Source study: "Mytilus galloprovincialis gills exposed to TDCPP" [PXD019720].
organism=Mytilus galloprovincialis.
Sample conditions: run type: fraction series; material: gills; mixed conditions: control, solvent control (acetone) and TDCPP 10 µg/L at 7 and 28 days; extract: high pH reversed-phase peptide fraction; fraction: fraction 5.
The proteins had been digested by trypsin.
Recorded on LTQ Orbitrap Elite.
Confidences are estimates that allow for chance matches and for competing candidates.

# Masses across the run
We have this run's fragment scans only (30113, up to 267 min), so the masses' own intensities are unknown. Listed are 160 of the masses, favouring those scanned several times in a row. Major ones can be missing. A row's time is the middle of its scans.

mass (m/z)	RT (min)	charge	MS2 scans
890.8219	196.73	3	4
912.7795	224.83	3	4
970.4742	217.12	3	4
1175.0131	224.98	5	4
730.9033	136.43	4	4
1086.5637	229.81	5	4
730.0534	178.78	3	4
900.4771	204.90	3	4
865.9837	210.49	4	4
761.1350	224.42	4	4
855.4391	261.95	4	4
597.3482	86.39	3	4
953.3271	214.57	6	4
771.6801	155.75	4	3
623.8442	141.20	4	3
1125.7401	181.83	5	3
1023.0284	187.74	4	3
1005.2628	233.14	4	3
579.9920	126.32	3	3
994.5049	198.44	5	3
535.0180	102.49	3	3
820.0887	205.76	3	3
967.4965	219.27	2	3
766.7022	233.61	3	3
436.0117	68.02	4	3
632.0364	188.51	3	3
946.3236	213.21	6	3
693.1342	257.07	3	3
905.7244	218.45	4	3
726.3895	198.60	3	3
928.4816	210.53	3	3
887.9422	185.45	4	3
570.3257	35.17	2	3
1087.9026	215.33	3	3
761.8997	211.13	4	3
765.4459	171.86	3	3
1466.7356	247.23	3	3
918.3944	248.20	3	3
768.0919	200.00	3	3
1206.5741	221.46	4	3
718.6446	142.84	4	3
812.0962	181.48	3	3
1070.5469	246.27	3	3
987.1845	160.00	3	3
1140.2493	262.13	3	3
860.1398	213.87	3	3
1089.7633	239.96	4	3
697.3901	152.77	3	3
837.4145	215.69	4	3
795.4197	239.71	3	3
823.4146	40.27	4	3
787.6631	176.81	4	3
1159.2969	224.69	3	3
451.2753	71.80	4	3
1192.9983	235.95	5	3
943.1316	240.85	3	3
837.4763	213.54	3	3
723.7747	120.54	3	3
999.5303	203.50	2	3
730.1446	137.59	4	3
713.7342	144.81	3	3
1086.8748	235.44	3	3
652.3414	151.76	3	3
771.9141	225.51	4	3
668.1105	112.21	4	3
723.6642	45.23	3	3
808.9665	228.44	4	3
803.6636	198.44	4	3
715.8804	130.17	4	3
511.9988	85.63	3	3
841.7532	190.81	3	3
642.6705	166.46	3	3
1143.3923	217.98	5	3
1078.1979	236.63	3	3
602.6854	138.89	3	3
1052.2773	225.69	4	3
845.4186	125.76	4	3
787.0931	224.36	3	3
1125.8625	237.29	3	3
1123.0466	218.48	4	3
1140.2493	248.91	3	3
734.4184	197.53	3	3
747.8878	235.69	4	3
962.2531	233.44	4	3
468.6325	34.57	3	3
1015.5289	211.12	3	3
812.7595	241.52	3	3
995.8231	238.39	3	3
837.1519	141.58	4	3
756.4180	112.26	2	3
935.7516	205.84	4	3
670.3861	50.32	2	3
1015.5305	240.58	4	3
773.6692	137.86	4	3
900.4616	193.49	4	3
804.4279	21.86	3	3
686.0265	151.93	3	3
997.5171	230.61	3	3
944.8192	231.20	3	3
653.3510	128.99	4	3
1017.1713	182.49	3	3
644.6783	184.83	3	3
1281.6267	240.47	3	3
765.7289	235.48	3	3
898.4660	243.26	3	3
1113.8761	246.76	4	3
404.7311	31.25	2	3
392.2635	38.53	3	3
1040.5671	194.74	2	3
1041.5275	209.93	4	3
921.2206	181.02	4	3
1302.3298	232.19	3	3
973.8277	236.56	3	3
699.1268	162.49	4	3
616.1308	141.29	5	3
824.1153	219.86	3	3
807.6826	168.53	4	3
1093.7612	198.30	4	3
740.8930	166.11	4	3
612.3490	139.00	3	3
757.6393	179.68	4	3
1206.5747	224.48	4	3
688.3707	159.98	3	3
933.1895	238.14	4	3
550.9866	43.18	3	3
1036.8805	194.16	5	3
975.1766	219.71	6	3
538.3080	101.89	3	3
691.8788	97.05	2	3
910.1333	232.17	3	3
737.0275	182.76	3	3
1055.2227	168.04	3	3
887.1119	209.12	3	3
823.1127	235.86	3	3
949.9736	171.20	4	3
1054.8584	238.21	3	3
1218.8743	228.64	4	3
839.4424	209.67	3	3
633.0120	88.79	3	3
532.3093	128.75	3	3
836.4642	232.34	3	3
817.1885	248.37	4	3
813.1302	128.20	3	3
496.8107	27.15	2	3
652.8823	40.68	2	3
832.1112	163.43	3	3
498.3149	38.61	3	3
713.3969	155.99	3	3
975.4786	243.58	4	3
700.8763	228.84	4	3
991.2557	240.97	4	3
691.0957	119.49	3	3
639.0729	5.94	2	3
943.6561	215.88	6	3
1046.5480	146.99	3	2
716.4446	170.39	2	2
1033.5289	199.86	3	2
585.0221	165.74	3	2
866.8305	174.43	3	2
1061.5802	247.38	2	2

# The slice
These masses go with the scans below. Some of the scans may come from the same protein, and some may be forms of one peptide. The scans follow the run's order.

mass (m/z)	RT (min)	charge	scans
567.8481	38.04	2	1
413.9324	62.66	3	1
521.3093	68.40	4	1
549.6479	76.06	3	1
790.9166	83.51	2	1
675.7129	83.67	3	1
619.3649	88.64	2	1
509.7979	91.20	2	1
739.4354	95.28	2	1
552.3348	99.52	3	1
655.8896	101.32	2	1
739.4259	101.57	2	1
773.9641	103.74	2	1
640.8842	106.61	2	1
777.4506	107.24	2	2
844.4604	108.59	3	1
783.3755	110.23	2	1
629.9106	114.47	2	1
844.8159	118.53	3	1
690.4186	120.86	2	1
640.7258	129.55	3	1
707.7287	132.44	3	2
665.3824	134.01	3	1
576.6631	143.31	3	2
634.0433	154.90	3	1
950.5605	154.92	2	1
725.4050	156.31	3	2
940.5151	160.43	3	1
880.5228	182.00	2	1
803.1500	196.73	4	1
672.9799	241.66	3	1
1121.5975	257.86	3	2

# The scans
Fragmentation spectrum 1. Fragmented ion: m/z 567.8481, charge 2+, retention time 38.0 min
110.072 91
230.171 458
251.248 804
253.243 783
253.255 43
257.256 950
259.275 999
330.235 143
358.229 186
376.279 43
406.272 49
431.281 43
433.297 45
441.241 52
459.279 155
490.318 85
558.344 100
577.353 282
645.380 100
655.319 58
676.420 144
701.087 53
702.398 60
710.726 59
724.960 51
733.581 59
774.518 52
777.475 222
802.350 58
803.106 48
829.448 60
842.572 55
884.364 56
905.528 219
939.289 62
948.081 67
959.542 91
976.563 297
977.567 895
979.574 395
Interpreted peaks: y1 (376.279), y2 (433.297), y3 (490.318), y4 (577.353), y5 (676.420), y6 (777.475), b1 (358.229), b2 (459.279), b3 (558.344), b4 (645.380), b5 (702.398), a1 (330.235), a2 (431.281), tag ion (230.171)
Likeliest peptide: [+229.1629]-QTVSGGK[+229.1629]
Confidence: 99%

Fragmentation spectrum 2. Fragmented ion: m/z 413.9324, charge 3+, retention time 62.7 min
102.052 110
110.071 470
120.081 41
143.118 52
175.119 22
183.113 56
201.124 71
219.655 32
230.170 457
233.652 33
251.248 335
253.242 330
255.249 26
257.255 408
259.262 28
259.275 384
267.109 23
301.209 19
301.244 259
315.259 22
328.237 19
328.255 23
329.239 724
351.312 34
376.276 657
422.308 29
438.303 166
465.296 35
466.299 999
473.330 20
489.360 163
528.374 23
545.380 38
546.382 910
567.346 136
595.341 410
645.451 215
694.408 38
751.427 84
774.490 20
Interpreted peaks: y1 (376.276), y2 (489.360), y3 (546.382), y4 (645.451), y5 (774.490), b1 (329.239), b2 (466.299), b2²⁺ (233.652), b3 (595.341), b4 (694.408), b5 (751.427), y3-H2O (528.374), a1 (301.244), a2 (438.303), a3 (567.346), internal HE (267.109), immonium H (110.071), tag ion (230.170)
Likeliest peptide: [+229.1629]-VHEVGIK[+229.1629]
Confidence: 99%

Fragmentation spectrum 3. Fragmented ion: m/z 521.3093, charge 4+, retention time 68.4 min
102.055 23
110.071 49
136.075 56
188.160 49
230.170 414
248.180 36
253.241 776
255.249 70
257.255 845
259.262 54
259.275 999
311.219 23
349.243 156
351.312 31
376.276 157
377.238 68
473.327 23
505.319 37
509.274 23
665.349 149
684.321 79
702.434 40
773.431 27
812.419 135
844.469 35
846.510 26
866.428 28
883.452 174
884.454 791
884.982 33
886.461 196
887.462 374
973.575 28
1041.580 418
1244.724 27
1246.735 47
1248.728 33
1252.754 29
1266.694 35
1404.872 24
Interpreted peaks: y8 (1266.694), y4-NH3 (773.431), y5-NH3 (844.469), immonium E (102.055), immonium Y (136.075), tag ion (230.170)
Likeliest peptide: [+229.1629]-K[+229.1629]TQEYLAEK[+229.1629]ER
Confidence: 60%

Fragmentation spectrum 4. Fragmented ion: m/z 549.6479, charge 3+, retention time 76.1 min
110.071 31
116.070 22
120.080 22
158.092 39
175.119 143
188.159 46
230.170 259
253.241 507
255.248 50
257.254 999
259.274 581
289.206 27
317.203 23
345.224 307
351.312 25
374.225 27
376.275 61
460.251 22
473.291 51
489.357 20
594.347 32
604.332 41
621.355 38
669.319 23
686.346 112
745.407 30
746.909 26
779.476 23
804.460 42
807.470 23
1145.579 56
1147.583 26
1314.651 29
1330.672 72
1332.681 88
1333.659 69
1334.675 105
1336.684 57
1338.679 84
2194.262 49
Interpreted peaks: y1 (175.119), y3 (345.224), y4 (460.251), y6 (686.346), b1 (317.203), b2 (374.225), b3 (473.291), b4 (604.332), b7²⁺ (594.347), y1-NH3 (158.092), y6-NH3 (669.319), a1 (289.206), tag ion (230.170)
Likeliest peptide: [+229.1629]-SGVMK[+229.1629]PEDGLR
Confidence: 99%

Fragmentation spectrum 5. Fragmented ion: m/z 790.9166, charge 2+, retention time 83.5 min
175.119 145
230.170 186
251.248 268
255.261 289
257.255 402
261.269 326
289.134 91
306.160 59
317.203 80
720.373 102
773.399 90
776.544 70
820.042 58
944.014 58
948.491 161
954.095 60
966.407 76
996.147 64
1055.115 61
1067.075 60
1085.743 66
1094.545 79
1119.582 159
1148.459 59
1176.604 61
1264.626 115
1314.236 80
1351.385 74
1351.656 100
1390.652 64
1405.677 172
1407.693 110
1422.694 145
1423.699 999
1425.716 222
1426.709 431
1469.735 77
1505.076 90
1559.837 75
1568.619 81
Interpreted peaks: y1 (175.119), y2 (306.160), y10 (948.491), y13 (1264.626), b1 (317.203), b5 (720.373), b10 (1119.582), b11 (1176.604), y2-NH3 (289.134), b6-H2O (773.399), tag ion (230.170)
Likeliest peptide: [+229.1629]-STNTSALSGAGVMR
Confidence: 99%

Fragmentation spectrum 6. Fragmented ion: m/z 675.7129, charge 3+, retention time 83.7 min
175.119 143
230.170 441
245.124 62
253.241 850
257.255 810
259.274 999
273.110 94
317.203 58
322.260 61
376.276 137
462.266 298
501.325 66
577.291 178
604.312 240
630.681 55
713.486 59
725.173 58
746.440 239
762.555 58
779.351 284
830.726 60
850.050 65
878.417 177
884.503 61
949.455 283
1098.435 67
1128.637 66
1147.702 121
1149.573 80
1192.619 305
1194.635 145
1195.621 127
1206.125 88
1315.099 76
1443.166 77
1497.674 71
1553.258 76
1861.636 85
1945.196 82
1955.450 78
Interpreted peaks: y1 (175.119), y4 (462.266), y5 (577.291), y7 (779.351), y8 (878.417), y9 (949.455), y11 (1149.573), b7 (1147.702), y2-NH3 (245.124), tag ion (230.170)
Likeliest peptide: [+229.1629]-K[+229.1629]STTSLAVSDDSLSR
Confidence: 99%

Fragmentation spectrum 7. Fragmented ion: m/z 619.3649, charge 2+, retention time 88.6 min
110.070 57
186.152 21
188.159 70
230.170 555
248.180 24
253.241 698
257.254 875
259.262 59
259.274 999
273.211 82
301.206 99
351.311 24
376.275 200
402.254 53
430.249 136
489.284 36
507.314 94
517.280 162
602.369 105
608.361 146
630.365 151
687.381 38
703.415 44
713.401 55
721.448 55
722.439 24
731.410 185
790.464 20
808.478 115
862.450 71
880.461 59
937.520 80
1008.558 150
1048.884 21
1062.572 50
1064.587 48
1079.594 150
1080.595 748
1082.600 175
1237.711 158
Interpreted peaks: y1 (376.275), y2 (507.314), y3 (608.361), y4 (721.448), y5 (808.478), y6 (937.520), b1 (301.206), b2 (430.249), b3 (517.280), b4 (630.365), b5 (731.410), b6 (862.450), y5-H2O (790.464), b5-H2O (713.401), a1 (273.211), a2 (402.254), a3 (489.284), a4 (602.369), a5 (703.415), prec (1237.711), tag ion (230.170)
Likeliest peptide: [+229.1629]-AESLTMK[+229.1629]
Confidence: 99%

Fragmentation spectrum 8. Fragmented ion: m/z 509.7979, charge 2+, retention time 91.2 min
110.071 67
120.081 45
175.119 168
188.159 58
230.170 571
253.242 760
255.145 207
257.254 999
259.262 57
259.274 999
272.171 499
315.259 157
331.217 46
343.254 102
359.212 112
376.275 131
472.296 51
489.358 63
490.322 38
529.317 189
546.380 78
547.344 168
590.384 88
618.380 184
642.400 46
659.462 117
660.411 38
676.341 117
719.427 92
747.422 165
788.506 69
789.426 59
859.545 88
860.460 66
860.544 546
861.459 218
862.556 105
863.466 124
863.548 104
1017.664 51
Interpreted peaks: y1 (175.119), y2 (272.171), y6 (676.341), b1 (343.254), b2 (490.322), b3 (547.344), b4 (618.380), b5 (747.422), y2-NH3 (255.145), a1 (315.259), a4 (590.384), a5 (719.427), immonium F (120.081), tag ion (230.170)
Likeliest peptide: [+229.1629]-IFGAEPR
Confidence: 99%

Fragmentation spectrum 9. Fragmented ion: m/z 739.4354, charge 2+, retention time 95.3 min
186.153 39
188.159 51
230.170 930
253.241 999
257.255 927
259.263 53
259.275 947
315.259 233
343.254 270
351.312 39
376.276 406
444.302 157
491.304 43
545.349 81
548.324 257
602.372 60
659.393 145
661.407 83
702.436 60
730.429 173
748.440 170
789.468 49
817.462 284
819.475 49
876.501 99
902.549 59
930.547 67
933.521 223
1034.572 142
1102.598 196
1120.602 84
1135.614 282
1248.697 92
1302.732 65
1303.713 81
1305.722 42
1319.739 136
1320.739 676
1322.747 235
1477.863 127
Interpreted peaks: y1 (376.276), y2 (491.304), y3 (548.324), y4 (661.407), y5 (748.440), y6 (819.475), y7 (876.501), y8 (933.521), y9 (1034.572), y10 (1135.614), b1 (343.254), b2 (444.302), b3 (545.349), b4 (602.372), b5 (659.393), b6 (730.429), b7 (817.462), b8 (930.547), b10 (1102.598), a1 (315.259), a6 (702.436), a7 (789.468), a8 (902.549), prec (1477.863), tag ion (230.170)
Likeliest peptide: [+229.1629]-LTTGGASIGDK[+229.1629]
Confidence: 99%

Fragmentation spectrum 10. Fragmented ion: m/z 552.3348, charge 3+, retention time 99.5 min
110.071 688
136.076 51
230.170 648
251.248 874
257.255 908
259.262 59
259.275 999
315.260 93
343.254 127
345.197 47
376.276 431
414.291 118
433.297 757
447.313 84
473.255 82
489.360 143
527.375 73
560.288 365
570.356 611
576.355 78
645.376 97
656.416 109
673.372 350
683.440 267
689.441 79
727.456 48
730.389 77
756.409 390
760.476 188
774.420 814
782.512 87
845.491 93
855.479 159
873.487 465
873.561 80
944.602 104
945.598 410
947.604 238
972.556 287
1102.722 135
Interpreted peaks: y1 (376.276), y2 (433.297), y3 (570.356), y4 (683.440), y5 (782.512), b1 (345.197), b2 (473.255), b3 (560.288), b4 (673.372), b5 (774.420), b6 (873.487), b7 (972.556), b5-H2O (756.409), b6-H2O (855.479), a4 (645.376), a6 (845.491), immonium H (110.071), tag ion (230.170)
Likeliest peptide: [+229.1629]-DQSLTVVIHGK[+229.1629]
Confidence: 99%

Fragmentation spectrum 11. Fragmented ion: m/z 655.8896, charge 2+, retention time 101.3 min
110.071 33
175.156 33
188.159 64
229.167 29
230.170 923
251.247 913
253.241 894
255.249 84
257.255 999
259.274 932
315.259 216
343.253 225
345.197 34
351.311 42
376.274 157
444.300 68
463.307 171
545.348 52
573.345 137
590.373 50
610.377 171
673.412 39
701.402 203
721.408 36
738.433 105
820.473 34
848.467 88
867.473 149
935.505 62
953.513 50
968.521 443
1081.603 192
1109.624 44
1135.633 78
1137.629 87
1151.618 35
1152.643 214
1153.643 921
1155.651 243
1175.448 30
Interpreted peaks: y1 (376.274), y2 (463.307), y3 (610.377), y4 (738.433), y5 (867.473), y6 (968.521), b1 (343.253), b2 (444.300), b3 (573.345), b4 (701.402), b5 (848.467), b6 (935.505), y4-NH3 (721.408), a1 (315.259), a3 (545.348), a5 (820.473), tag ion (230.170)
Likeliest peptide: [+229.1629]-ITEQFSK[+229.1629]
Confidence: 99%

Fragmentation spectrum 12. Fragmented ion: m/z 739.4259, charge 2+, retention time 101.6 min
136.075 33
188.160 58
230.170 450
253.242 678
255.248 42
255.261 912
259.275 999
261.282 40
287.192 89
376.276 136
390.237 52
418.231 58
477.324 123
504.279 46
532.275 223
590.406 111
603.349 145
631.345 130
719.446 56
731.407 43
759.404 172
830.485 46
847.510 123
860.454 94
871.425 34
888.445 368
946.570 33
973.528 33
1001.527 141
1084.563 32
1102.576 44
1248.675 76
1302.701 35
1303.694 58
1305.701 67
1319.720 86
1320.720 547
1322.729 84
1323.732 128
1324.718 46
Interpreted peaks: y1 (376.276), y2 (477.324), y3 (590.406), y4 (719.446), y5 (847.510), y6 (946.570), b1 (287.192), b2 (418.231), b3 (532.275), b4 (631.345), b5 (759.404), b6 (888.445), b7 (1001.527), b8 (1102.576), y5-NH3 (830.485), b6-NH3 (871.425), b8-H2O (1084.563), a2 (390.237), a3 (504.279), a4 (603.349), a5 (731.407), a6 (860.454), a7 (973.528), tag ion (230.170)
Likeliest peptide: [+229.1629]-GMNVQEITK[+229.1629]
Confidence: 99%

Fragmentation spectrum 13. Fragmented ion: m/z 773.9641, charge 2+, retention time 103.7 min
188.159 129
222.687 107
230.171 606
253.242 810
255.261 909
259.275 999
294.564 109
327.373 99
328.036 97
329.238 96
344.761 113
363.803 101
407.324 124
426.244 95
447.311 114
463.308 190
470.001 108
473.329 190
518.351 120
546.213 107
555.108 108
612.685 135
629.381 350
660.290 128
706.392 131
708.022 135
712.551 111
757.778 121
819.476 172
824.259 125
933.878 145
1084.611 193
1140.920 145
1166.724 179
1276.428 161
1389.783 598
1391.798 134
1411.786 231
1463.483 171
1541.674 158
Interpreted peaks: y2 (463.308), y4 (706.392), y5 (819.476), b1 (329.238), b4 (629.381), b8 (1084.611), a3 (473.329), tag ion (230.171)
Likeliest peptide: [+229.1629]-VATQVLQDSK[+229.1629]
Confidence: 90%

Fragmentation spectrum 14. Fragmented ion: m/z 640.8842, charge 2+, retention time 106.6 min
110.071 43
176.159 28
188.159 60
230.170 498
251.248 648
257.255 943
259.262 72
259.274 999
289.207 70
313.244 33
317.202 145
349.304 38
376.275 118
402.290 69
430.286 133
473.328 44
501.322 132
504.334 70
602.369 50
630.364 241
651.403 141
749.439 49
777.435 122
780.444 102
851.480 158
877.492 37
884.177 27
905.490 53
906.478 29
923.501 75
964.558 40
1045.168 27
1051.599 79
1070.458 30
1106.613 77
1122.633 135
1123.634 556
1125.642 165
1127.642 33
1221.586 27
Interpreted peaks: y1 (376.275), y2 (504.334), y3 (651.403), y4 (780.444), y5 (851.480), y6 (964.558), b1 (317.202), b2 (430.286), b3 (501.322), b4 (630.364), b5 (777.435), b6 (905.490), a1 (289.207), a2 (402.290), a3 (473.328), a4 (602.369), a5 (749.439), a6 (877.492), tag ion (230.170)
Likeliest peptide: [+229.1629]-SLAEFQK[+229.1629]
Confidence: 99%

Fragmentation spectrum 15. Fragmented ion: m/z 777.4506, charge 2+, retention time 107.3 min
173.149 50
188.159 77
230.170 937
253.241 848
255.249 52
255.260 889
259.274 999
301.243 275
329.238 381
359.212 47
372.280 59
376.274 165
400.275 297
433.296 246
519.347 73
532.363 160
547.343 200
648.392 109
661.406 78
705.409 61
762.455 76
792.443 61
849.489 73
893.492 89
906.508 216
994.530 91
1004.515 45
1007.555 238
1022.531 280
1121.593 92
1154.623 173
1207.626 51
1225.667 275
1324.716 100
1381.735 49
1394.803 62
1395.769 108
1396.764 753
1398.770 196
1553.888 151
Interpreted peaks: y1 (376.274), y2 (433.296), y3 (532.363), y4 (661.406), y5 (762.455), y6 (849.489), y7 (906.508), y8 (1007.555), y9 (1154.623), y10 (1225.667), b1 (329.238), b2 (400.275), b3 (547.343), b4 (648.392), b5 (705.409), b6 (792.443), b7 (893.492), b8 (1022.531), b9 (1121.593), b8-H2O (1004.515), a1 (301.243), a2 (372.280), a3 (519.347), prec (1553.888), tag ion (230.170)
Likeliest peptide: [+229.1629]-VAFTGSTEVGK[+229.1629]
Confidence: 99%

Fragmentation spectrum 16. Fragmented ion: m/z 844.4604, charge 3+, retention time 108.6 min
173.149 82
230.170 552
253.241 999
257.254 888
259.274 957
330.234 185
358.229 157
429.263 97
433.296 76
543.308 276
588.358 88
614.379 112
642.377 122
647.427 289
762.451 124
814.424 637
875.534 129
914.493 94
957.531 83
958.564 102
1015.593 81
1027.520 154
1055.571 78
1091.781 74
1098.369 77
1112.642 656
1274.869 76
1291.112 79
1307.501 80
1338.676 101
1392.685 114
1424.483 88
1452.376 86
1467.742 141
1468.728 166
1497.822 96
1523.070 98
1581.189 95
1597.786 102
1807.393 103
Interpreted peaks: y2 (433.296), y4 (647.427), y5 (762.451), y6 (875.534), b1 (358.229), b2 (429.263), b3 (543.308), b4 (642.377), b6 (814.424), b8 (1027.520), y8-CH4SO (1015.593), y9-CH4SO (1112.642), b11-NH3 (1338.676), a1 (330.234), a4 (614.379), tag ion (230.170)
Likeliest peptide: [+229.1629]-QANVGDVNTARPGM[+15.9949]LDLTGK[+229.1629]
Confidence: 95%

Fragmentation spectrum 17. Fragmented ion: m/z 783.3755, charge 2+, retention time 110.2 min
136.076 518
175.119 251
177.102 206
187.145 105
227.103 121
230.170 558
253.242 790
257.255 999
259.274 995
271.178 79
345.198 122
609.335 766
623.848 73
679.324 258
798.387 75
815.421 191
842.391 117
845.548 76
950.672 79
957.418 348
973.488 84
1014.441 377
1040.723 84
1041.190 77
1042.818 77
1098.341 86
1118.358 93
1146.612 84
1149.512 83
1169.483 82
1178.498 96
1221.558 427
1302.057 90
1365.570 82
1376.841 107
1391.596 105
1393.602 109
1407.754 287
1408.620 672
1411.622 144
Interpreted peaks: y1 (175.119), y5 (609.335), y10 (1221.558), b1 (345.198), b4 (679.324), b5 (842.391), b6 (957.418), b7 (1014.441), y2-NH3 (271.178), immonium Y (136.076), tag ion (230.170)
Likeliest peptide: [+229.1629]-DGYNYDGYTLR
Confidence: 99%

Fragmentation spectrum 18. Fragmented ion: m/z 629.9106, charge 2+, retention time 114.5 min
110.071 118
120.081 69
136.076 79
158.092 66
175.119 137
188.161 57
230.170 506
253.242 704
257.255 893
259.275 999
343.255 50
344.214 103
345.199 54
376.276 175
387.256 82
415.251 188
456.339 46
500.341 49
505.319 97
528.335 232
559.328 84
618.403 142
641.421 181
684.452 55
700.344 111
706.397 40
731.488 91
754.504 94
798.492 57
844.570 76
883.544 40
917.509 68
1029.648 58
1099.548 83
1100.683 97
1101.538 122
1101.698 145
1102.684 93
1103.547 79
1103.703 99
Interpreted peaks: y1 (376.276), y2 (505.319), y3 (618.403), y4 (731.488), y5 (844.570), b1 (344.214), b2 (415.251), b3 (528.335), b4 (641.421), b5 (754.504), b6 (883.544), a2 (387.256), a3 (500.341), tag ion (230.170)
Likeliest peptide: [+229.1629]-NALILEK[+229.1629]
Confidence: 99%

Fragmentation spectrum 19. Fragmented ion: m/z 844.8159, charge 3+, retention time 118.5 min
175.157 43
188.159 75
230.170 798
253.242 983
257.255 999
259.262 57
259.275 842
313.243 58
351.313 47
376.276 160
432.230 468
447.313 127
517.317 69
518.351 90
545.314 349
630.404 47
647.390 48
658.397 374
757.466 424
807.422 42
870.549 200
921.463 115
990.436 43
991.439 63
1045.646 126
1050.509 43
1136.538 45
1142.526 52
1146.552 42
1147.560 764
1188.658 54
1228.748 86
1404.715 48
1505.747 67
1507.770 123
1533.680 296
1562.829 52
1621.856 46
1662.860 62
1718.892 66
Interpreted peaks: y1 (376.276), y2 (447.313), y3 (518.351), y4 (647.390), y5 (807.422), y6 (921.463), y7 (1050.509), y8 (1147.560), b2 (432.230), b3 (545.314), b4 (658.397), b5 (757.466), b6 (870.549), a3 (517.317), a4 (630.404), tag ion (230.170)
Likeliest peptide: [+229.1629]-SDIIVITGK[+229.1629]PENC[+57.0215]EAAK[+229.1629]
Confidence: 99%

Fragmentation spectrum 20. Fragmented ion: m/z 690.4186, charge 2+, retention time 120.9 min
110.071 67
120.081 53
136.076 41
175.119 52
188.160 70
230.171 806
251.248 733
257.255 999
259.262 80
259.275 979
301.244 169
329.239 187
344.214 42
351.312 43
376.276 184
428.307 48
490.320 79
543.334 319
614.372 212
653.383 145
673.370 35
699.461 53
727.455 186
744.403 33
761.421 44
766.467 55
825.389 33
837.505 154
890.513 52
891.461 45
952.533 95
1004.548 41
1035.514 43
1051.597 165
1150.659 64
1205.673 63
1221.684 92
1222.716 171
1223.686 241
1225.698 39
Interpreted peaks: y1 (376.276), y2 (490.320), y3 (653.383), y4 (766.467), y5 (837.505), y6 (952.533), y7 (1051.597), b1 (329.239), b2 (428.307), b3 (543.334), b4 (614.372), b5 (727.455), b6 (890.513), a1 (301.244), a5 (699.461), immonium Y (136.076), tag ion (230.171)
Likeliest peptide: [+229.1629]-VVDALYNK[+229.1629]
Confidence: 99%

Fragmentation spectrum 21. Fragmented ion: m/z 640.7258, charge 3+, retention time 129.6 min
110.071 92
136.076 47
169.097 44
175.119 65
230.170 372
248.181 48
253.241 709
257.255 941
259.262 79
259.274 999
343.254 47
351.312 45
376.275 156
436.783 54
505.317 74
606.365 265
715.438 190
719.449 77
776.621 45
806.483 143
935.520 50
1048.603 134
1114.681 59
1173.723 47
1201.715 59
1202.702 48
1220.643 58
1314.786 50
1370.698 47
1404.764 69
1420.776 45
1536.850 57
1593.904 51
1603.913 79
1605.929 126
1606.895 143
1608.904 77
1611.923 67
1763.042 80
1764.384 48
Interpreted peaks: y1 (376.275), y2 (505.317), y3 (606.365), y4 (719.449), y5 (806.483), y6 (935.520), y7 (1048.603), y9 (1220.643), b1 (343.254), b4²⁺ (436.783), b6 (1114.681), b7 (1201.715), b8 (1314.786), a7 (1173.723), tag ion (230.170)
Likeliest peptide: [+229.1629]-LK[+229.1629]GDLESITEK[+229.1629]
Confidence: 99%

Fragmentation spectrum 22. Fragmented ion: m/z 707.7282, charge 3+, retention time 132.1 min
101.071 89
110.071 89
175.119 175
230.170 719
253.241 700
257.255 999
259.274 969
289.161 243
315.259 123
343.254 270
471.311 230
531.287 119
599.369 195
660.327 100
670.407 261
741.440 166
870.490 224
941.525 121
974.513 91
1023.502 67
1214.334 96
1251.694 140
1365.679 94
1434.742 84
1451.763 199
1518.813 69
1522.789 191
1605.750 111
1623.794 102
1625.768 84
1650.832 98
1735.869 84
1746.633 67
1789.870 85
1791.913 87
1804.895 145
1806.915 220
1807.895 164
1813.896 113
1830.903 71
Interpreted peaks: y1 (175.119), y2 (289.161), y4 (531.287), y5 (660.327), y8 (1251.694), y10 (1451.763), y11 (1522.789), b1 (343.254), b2 (471.311), b3 (599.369), b4 (670.407), b5 (741.440), b6 (870.490), b7 (941.525), y10-NH3 (1434.742), a1 (315.259), immonium Q (101.071), tag ion (230.170)
Likeliest peptide: [+229.1629]-LQQAAEAYK[+229.1629]ELENR
Confidence: 99%

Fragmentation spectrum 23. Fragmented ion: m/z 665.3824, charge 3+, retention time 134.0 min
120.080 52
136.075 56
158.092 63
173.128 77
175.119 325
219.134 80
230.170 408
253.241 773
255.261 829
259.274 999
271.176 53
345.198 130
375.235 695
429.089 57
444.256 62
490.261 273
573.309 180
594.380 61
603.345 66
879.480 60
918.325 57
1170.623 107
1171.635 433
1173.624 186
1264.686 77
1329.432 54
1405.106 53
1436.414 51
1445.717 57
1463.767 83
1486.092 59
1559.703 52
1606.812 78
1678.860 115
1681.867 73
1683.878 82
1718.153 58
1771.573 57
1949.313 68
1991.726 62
Interpreted peaks: y1 (175.119), y3 (375.235), y4 (490.261), y5 (603.345), b1 (345.198), b3 (573.309), y1-NH3 (158.092), y2-NH3 (271.176), immonium Y (136.075), tag ion (230.170)
Likeliest peptide: [+229.1629]-DLDK[+229.1629]ANYLIN[+0.9840]SLR
Confidence: 99%

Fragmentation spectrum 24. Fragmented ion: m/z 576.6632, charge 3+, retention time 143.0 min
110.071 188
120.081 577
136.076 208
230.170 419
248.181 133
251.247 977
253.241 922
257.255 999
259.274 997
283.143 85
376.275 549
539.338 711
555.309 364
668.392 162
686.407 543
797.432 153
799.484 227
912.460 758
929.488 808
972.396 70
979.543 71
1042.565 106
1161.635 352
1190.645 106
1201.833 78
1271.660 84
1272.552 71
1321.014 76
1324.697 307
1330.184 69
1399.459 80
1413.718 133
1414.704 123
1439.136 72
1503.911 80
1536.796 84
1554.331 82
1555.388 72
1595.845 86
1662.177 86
Interpreted peaks: y1 (376.275), y2 (539.338), y3 (686.407), y4 (799.484), y8 (1271.660), b6 (929.488), b7 (1042.565), b3-NH3 (555.309), b4-NH3 (668.392), b5-NH3 (797.432), b6-NH3 (912.460), immonium F (120.081), immonium Y (136.076), tag ion (230.170)
Likeliest peptide: [+229.1629]-ARDIEDLFYK[+229.1629]
Confidence: 99%

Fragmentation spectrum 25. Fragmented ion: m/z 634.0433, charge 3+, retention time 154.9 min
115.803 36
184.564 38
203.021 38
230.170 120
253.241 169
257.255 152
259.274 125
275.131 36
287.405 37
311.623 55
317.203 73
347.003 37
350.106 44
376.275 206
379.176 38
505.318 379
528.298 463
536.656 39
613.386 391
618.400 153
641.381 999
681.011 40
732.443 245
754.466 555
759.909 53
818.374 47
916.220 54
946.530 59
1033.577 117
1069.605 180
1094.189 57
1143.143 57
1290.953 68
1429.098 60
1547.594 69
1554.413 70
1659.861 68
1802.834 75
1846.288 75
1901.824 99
Interpreted peaks: y1 (376.275), y2 (505.318), y3 (618.400), y4 (732.443), y6 (946.530), y7 (1033.577), b1 (317.203), b3 (528.298), b4 (641.381), b5 (754.466), b8 (1069.605), a4 (613.386), tag ion (230.170)
Likeliest peptide: [+229.1629]-SPNIILSDVNIEK[+229.1629]
Confidence: 99%

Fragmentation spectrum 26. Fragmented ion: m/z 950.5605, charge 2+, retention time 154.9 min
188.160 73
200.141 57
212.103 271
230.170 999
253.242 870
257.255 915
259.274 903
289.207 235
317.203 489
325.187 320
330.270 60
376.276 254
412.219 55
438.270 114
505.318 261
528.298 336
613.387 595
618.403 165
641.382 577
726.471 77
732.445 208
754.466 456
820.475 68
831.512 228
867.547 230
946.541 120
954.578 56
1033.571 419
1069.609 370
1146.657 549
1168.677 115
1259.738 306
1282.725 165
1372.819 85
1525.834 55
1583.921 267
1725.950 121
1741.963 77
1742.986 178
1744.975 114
Same neutral mass as scan 25, in a different charge state and at about the same time. Recurring here: that scan's b5, b8, y1, y2, y3, y4, y6 and y7.
Interpreted peaks: y1 (376.276), y2 (505.318), y3 (618.403), y4 (732.445), y5 (831.512), y6 (946.541), y7 (1033.571), y8 (1146.657), y9 (1259.738), y10 (1372.819), y12 (1583.921), b1 (317.203), b3 (528.298), b4 (641.382), b5 (754.466), b6 (867.547), b7 (954.578), b8 (1069.609), b9 (1168.677), b10 (1282.725), a1 (289.207), a4 (613.387), a5 (726.471), internal PN (212.103), internal PNI (325.187), internal PNII (438.270), tag ion (230.170)
Likeliest peptide: [+229.1629]-SPNIILSDVNIEK[+229.1629]
Confidence: 99%

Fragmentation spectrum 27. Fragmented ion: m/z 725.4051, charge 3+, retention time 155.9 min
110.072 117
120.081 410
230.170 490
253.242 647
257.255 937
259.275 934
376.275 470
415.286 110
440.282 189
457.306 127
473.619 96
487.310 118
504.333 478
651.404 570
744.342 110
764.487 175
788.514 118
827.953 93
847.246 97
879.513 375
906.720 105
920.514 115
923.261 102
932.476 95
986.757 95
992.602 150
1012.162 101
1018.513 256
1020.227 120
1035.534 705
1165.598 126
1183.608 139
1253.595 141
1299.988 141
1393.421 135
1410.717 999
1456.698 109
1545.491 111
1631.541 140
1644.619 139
Interpreted peaks: y1 (376.275), y2 (504.333), y4 (764.487), y5 (879.513), y6 (992.602), b2 (457.306), b7 (920.514), b8 (1035.534), b11 (1410.717), y2-NH3 (487.310), b2-NH3 (440.282), b8-NH3 (1018.513), immonium F (120.081), tag ion (230.170)
Likeliest peptide: [+229.1629]-ARPPPGDDFIDIFQK[+229.1629]
Confidence: 99%

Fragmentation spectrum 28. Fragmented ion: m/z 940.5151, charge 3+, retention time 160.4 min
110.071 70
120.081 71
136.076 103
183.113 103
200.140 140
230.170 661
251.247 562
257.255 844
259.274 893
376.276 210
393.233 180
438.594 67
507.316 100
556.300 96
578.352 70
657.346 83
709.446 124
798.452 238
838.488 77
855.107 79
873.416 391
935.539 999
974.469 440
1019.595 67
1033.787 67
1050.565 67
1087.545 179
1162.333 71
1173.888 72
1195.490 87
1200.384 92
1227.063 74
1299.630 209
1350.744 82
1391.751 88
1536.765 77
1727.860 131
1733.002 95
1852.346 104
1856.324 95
Interpreted peaks: y1 (376.276), y4 (709.446), y5 (838.488), y6 (935.539), y7 (1050.565), y11 (1733.002), b1 (393.233), b2 (556.300), b3 (657.346), b5 (873.416), b6 (974.469), b7 (1087.545), b9 (1299.630), internal PDIK[+229.1629]D (798.452), immonium Y (136.076), tag ion (230.170)
Likeliest peptide: [+229.1629]-YYTTDTLPDIK[+229.1629]DPEGYIK[+229.1629]
Confidence: 99%

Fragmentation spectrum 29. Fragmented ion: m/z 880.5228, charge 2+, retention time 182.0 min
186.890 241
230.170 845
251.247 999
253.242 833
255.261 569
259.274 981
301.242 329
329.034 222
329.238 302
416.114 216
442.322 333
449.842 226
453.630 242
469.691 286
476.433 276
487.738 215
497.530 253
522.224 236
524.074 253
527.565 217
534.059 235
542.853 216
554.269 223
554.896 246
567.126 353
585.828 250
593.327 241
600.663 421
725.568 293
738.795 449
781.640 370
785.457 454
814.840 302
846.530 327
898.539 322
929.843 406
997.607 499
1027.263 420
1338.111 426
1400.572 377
Interpreted peaks: y3 (593.327), b1 (329.238), b2 (442.322), b5 (785.457), b6 (898.539), b7 (997.607), a1 (301.242), tag ion (230.170)
Likeliest peptide: [+229.1629]-VLVDELVAVGC[+57.0215]K[+229.1629]
Confidence: 99%

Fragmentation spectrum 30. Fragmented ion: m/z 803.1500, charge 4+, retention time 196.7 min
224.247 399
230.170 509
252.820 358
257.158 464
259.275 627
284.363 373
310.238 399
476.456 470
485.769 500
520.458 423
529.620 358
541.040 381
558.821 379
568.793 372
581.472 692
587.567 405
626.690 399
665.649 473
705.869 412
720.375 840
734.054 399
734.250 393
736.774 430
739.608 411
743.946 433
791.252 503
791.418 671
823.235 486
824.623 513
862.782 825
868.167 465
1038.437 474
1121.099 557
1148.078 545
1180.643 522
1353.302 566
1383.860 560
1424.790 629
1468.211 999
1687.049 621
Interpreted peaks: nothing assigned
Likeliest peptide: no peptide assigned

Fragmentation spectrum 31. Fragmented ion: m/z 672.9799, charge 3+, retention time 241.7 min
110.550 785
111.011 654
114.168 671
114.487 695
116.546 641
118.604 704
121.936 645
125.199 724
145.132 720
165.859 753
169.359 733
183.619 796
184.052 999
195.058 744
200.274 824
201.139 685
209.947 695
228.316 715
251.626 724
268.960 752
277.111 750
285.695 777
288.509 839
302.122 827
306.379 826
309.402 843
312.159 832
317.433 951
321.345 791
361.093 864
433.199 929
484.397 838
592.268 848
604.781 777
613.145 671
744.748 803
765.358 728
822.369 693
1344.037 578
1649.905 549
Interpreted peaks: nothing assigned
Likeliest peptide: unidentified

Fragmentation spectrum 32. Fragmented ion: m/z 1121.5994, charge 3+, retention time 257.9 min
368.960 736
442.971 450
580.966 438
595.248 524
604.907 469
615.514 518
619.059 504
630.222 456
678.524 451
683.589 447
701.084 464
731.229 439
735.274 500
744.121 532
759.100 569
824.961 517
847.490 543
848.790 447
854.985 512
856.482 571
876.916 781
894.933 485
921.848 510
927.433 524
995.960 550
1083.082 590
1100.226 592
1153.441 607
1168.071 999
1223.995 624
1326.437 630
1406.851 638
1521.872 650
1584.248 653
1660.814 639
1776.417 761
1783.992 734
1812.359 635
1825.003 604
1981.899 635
Interpreted peaks: nothing assigned
Likeliest peptide: none found

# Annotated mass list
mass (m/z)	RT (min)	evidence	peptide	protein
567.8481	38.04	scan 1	[+229.1629]-QTVSGGK[+229.1629]	Formin-binding protein 1 (A0A8B6GB63)
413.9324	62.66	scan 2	[+229.1629]-VHEVGIK[+229.1629]	K Homology domain-containing protein (A0A8B6CAW3)
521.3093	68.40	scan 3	[+229.1629]-K[+229.1629]TQEYLAEK[+229.1629]ER (uncertain)	H15 domain-containing protein (A0A8B6DHD7), if the peptide is right
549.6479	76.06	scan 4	[+229.1629]-SGVMK[+229.1629]PEDGLR	Epidermal growth factor receptor kinase substrate 8 (A0A8B6GL66)
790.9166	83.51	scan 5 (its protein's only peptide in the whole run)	[+229.1629]-STNTSALSGAGVMR	Sorting nexin-2 (A0A8B6DEG7) (rests on one peptide)
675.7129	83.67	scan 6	[+229.1629]-K[+229.1629]STTSLAVSDDSLSR	Formin-binding protein 1 (A0A8B6GB63)
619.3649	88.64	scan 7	[+229.1629]-AESLTMK[+229.1629]	H15 domain-containing protein (A0A8B6DHD7)
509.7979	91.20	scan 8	[+229.1629]-IFGAEPR	H15 domain-containing protein (A0A8B6DHD7)
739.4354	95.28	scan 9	[+229.1629]-LTTGGASIGDK[+229.1629]	aldehyde dehydrogenase (NAD(+)) (A0A8B6CHV9)
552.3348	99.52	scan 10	[+229.1629]-DQSLTVVIHGK[+229.1629]	K Homology domain-containing protein (A0A8B6CAW3)
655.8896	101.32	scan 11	[+229.1629]-ITEQFSK[+229.1629]	K Homology domain-containing protein (A0A8B6CAW3)
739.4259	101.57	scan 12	[+229.1629]-GMNVQEITK[+229.1629]	K Homology domain-containing protein (A0A8B6CAW3)
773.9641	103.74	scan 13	[+229.1629]-VATQVLQDSK[+229.1629]	Myosin XVIII (A0A8B6FHP7)
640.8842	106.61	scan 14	[+229.1629]-SLAEFQK[+229.1629]	26S proteasome regulatory subunit N6 (A0A8B6CCJ8)
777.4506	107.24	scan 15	[+229.1629]-VAFTGSTEVGK[+229.1629]	aldehyde dehydrogenase (NAD(+)) (A0A8B6CHV9)
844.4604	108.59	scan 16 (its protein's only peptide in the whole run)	[+229.1629]-QANVGDVNTARPGM[+15.9949]LDLTGK[+229.1629]	Diazepam-binding inhibitor (GABA receptor modulator, acyl-CoA-binding protein) (A0A8B6GG94) (rests on one peptide)
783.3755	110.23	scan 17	[+229.1629]-DGYNYDGYTLR	Splicing factor, arginine/serine-rich 1/9 (A0A8B6C5Q8)
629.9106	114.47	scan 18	[+229.1629]-NALILEK[+229.1629]	Extended synaptotagmin-2 (A0A8B6FLN2)
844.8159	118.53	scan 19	[+229.1629]-SDIIVITGK[+229.1629]PENC[+57.0215]EAAK[+229.1629]	K Homology domain-containing protein (A0A8B6CAW3)
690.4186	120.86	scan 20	[+229.1629]-VVDALYNK[+229.1629]	26S proteasome regulatory subunit N6 (A0A8B6CCJ8)
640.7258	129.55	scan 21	[+229.1629]-LK[+229.1629]GDLESITEK[+229.1629]	Myosin XVIII (A0A8B6FHP7)
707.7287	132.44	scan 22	[+229.1629]-LQQAAEAYK[+229.1629]ELENR	Epidermal growth factor receptor kinase substrate 8 (A0A8B6GL66)
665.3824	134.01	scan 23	[+229.1629]-DLDK[+229.1629]ANYLIN[+0.9840]SLR	aldehyde dehydrogenase (NAD(+)) (A0A8B6CHV9)
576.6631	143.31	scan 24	[+229.1629]-ARDIEDLFYK[+229.1629]	Splicing factor, arginine/serine-rich 1/9 (A0A8B6C5Q8)
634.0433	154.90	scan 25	[+229.1629]-SPNIILSDVNIEK[+229.1629]	aldehyde dehydrogenase (NAD(+)) (A0A8B6CHV9)
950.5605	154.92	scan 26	[+229.1629]-SPNIILSDVNIEK[+229.1629]	aldehyde dehydrogenase (NAD(+)) (A0A8B6CHV9)
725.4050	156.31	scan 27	[+229.1629]-ARPPPGDDFIDIFQK[+229.1629]	Epidermal growth factor receptor kinase substrate 8 (A0A8B6GL66)
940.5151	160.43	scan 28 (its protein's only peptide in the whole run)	[+229.1629]-YYTTDTLPDIK[+229.1629]DPEGYIK[+229.1629]	Signal transducer and activator of transcription 5B (A0A8B6BH13) (rests on one peptide)
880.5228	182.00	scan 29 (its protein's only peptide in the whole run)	[+229.1629]-VLVDELVAVGC[+57.0215]K[+229.1629]	MIB/HERC2 domain-containing protein (A0A8B6D8A7) (rests on one peptide)
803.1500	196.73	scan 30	unknown	-
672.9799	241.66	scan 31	unknown	-
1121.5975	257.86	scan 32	unknown	-

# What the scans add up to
- Scans 1 and 6: 2 peptides of Formin-binding protein 1 (MGAL_10B045185, A0A8B6GB63). These scans cover residues 329-335 and 447-461 of its 591 residues.
- Scans 2, 10, 11, 12 and 19: 5 peptides of K Homology domain-containing protein (MGAL_10B007732, A0A8B6CAW3). These scans cover residues 112-122, 380-386, 883-898 and 946-962 of its 1268 residues.
- Scans 4, 22 and 27: 3 peptides of Epidermal growth factor receptor kinase substrate 8 (MGAL_10B049922, A0A8B6GL66). These scans cover residues 68-78, 329-342 and 368-382 of its 759 residues.
- Scans 7 and 8: 2 peptides of H15 domain-containing protein (MGAL_10B093804, A0A8B6DHD7). These scans cover residues 157-163 and 234-240 of its 534 residues. Scan 3 may belong here too.
- Scans 9, 15, 23, 25 and 26: 4 peptides of aldehyde dehydrogenase (NAD(+)) (MGAL_10B044664, A0A8B6CHV9). These scans cover residues 111-121, 143-155, 225-235 and 293-305 of its 358 residues.
- Scans 13 and 21: 2 peptides of Myosin XVIII (MGAL_10B019248, A0A8B6FHP7). These scans cover residues 968-977 and 1501-1511 of its 1789 residues.
- Scans 14 and 20: 2 peptides of 26S proteasome regulatory subunit N6 (MGAL_10B067305, A0A8B6CCJ8). These scans cover residues 294-300 and 406-413 of its 418 residues.
- Scans 17 and 24: 2 peptides of Splicing factor, arginine/serine-rich 1/9 (MGAL_10B015778, A0A8B6C5Q8). These scans cover residues 59-68 and 104-114 of its 292 residues.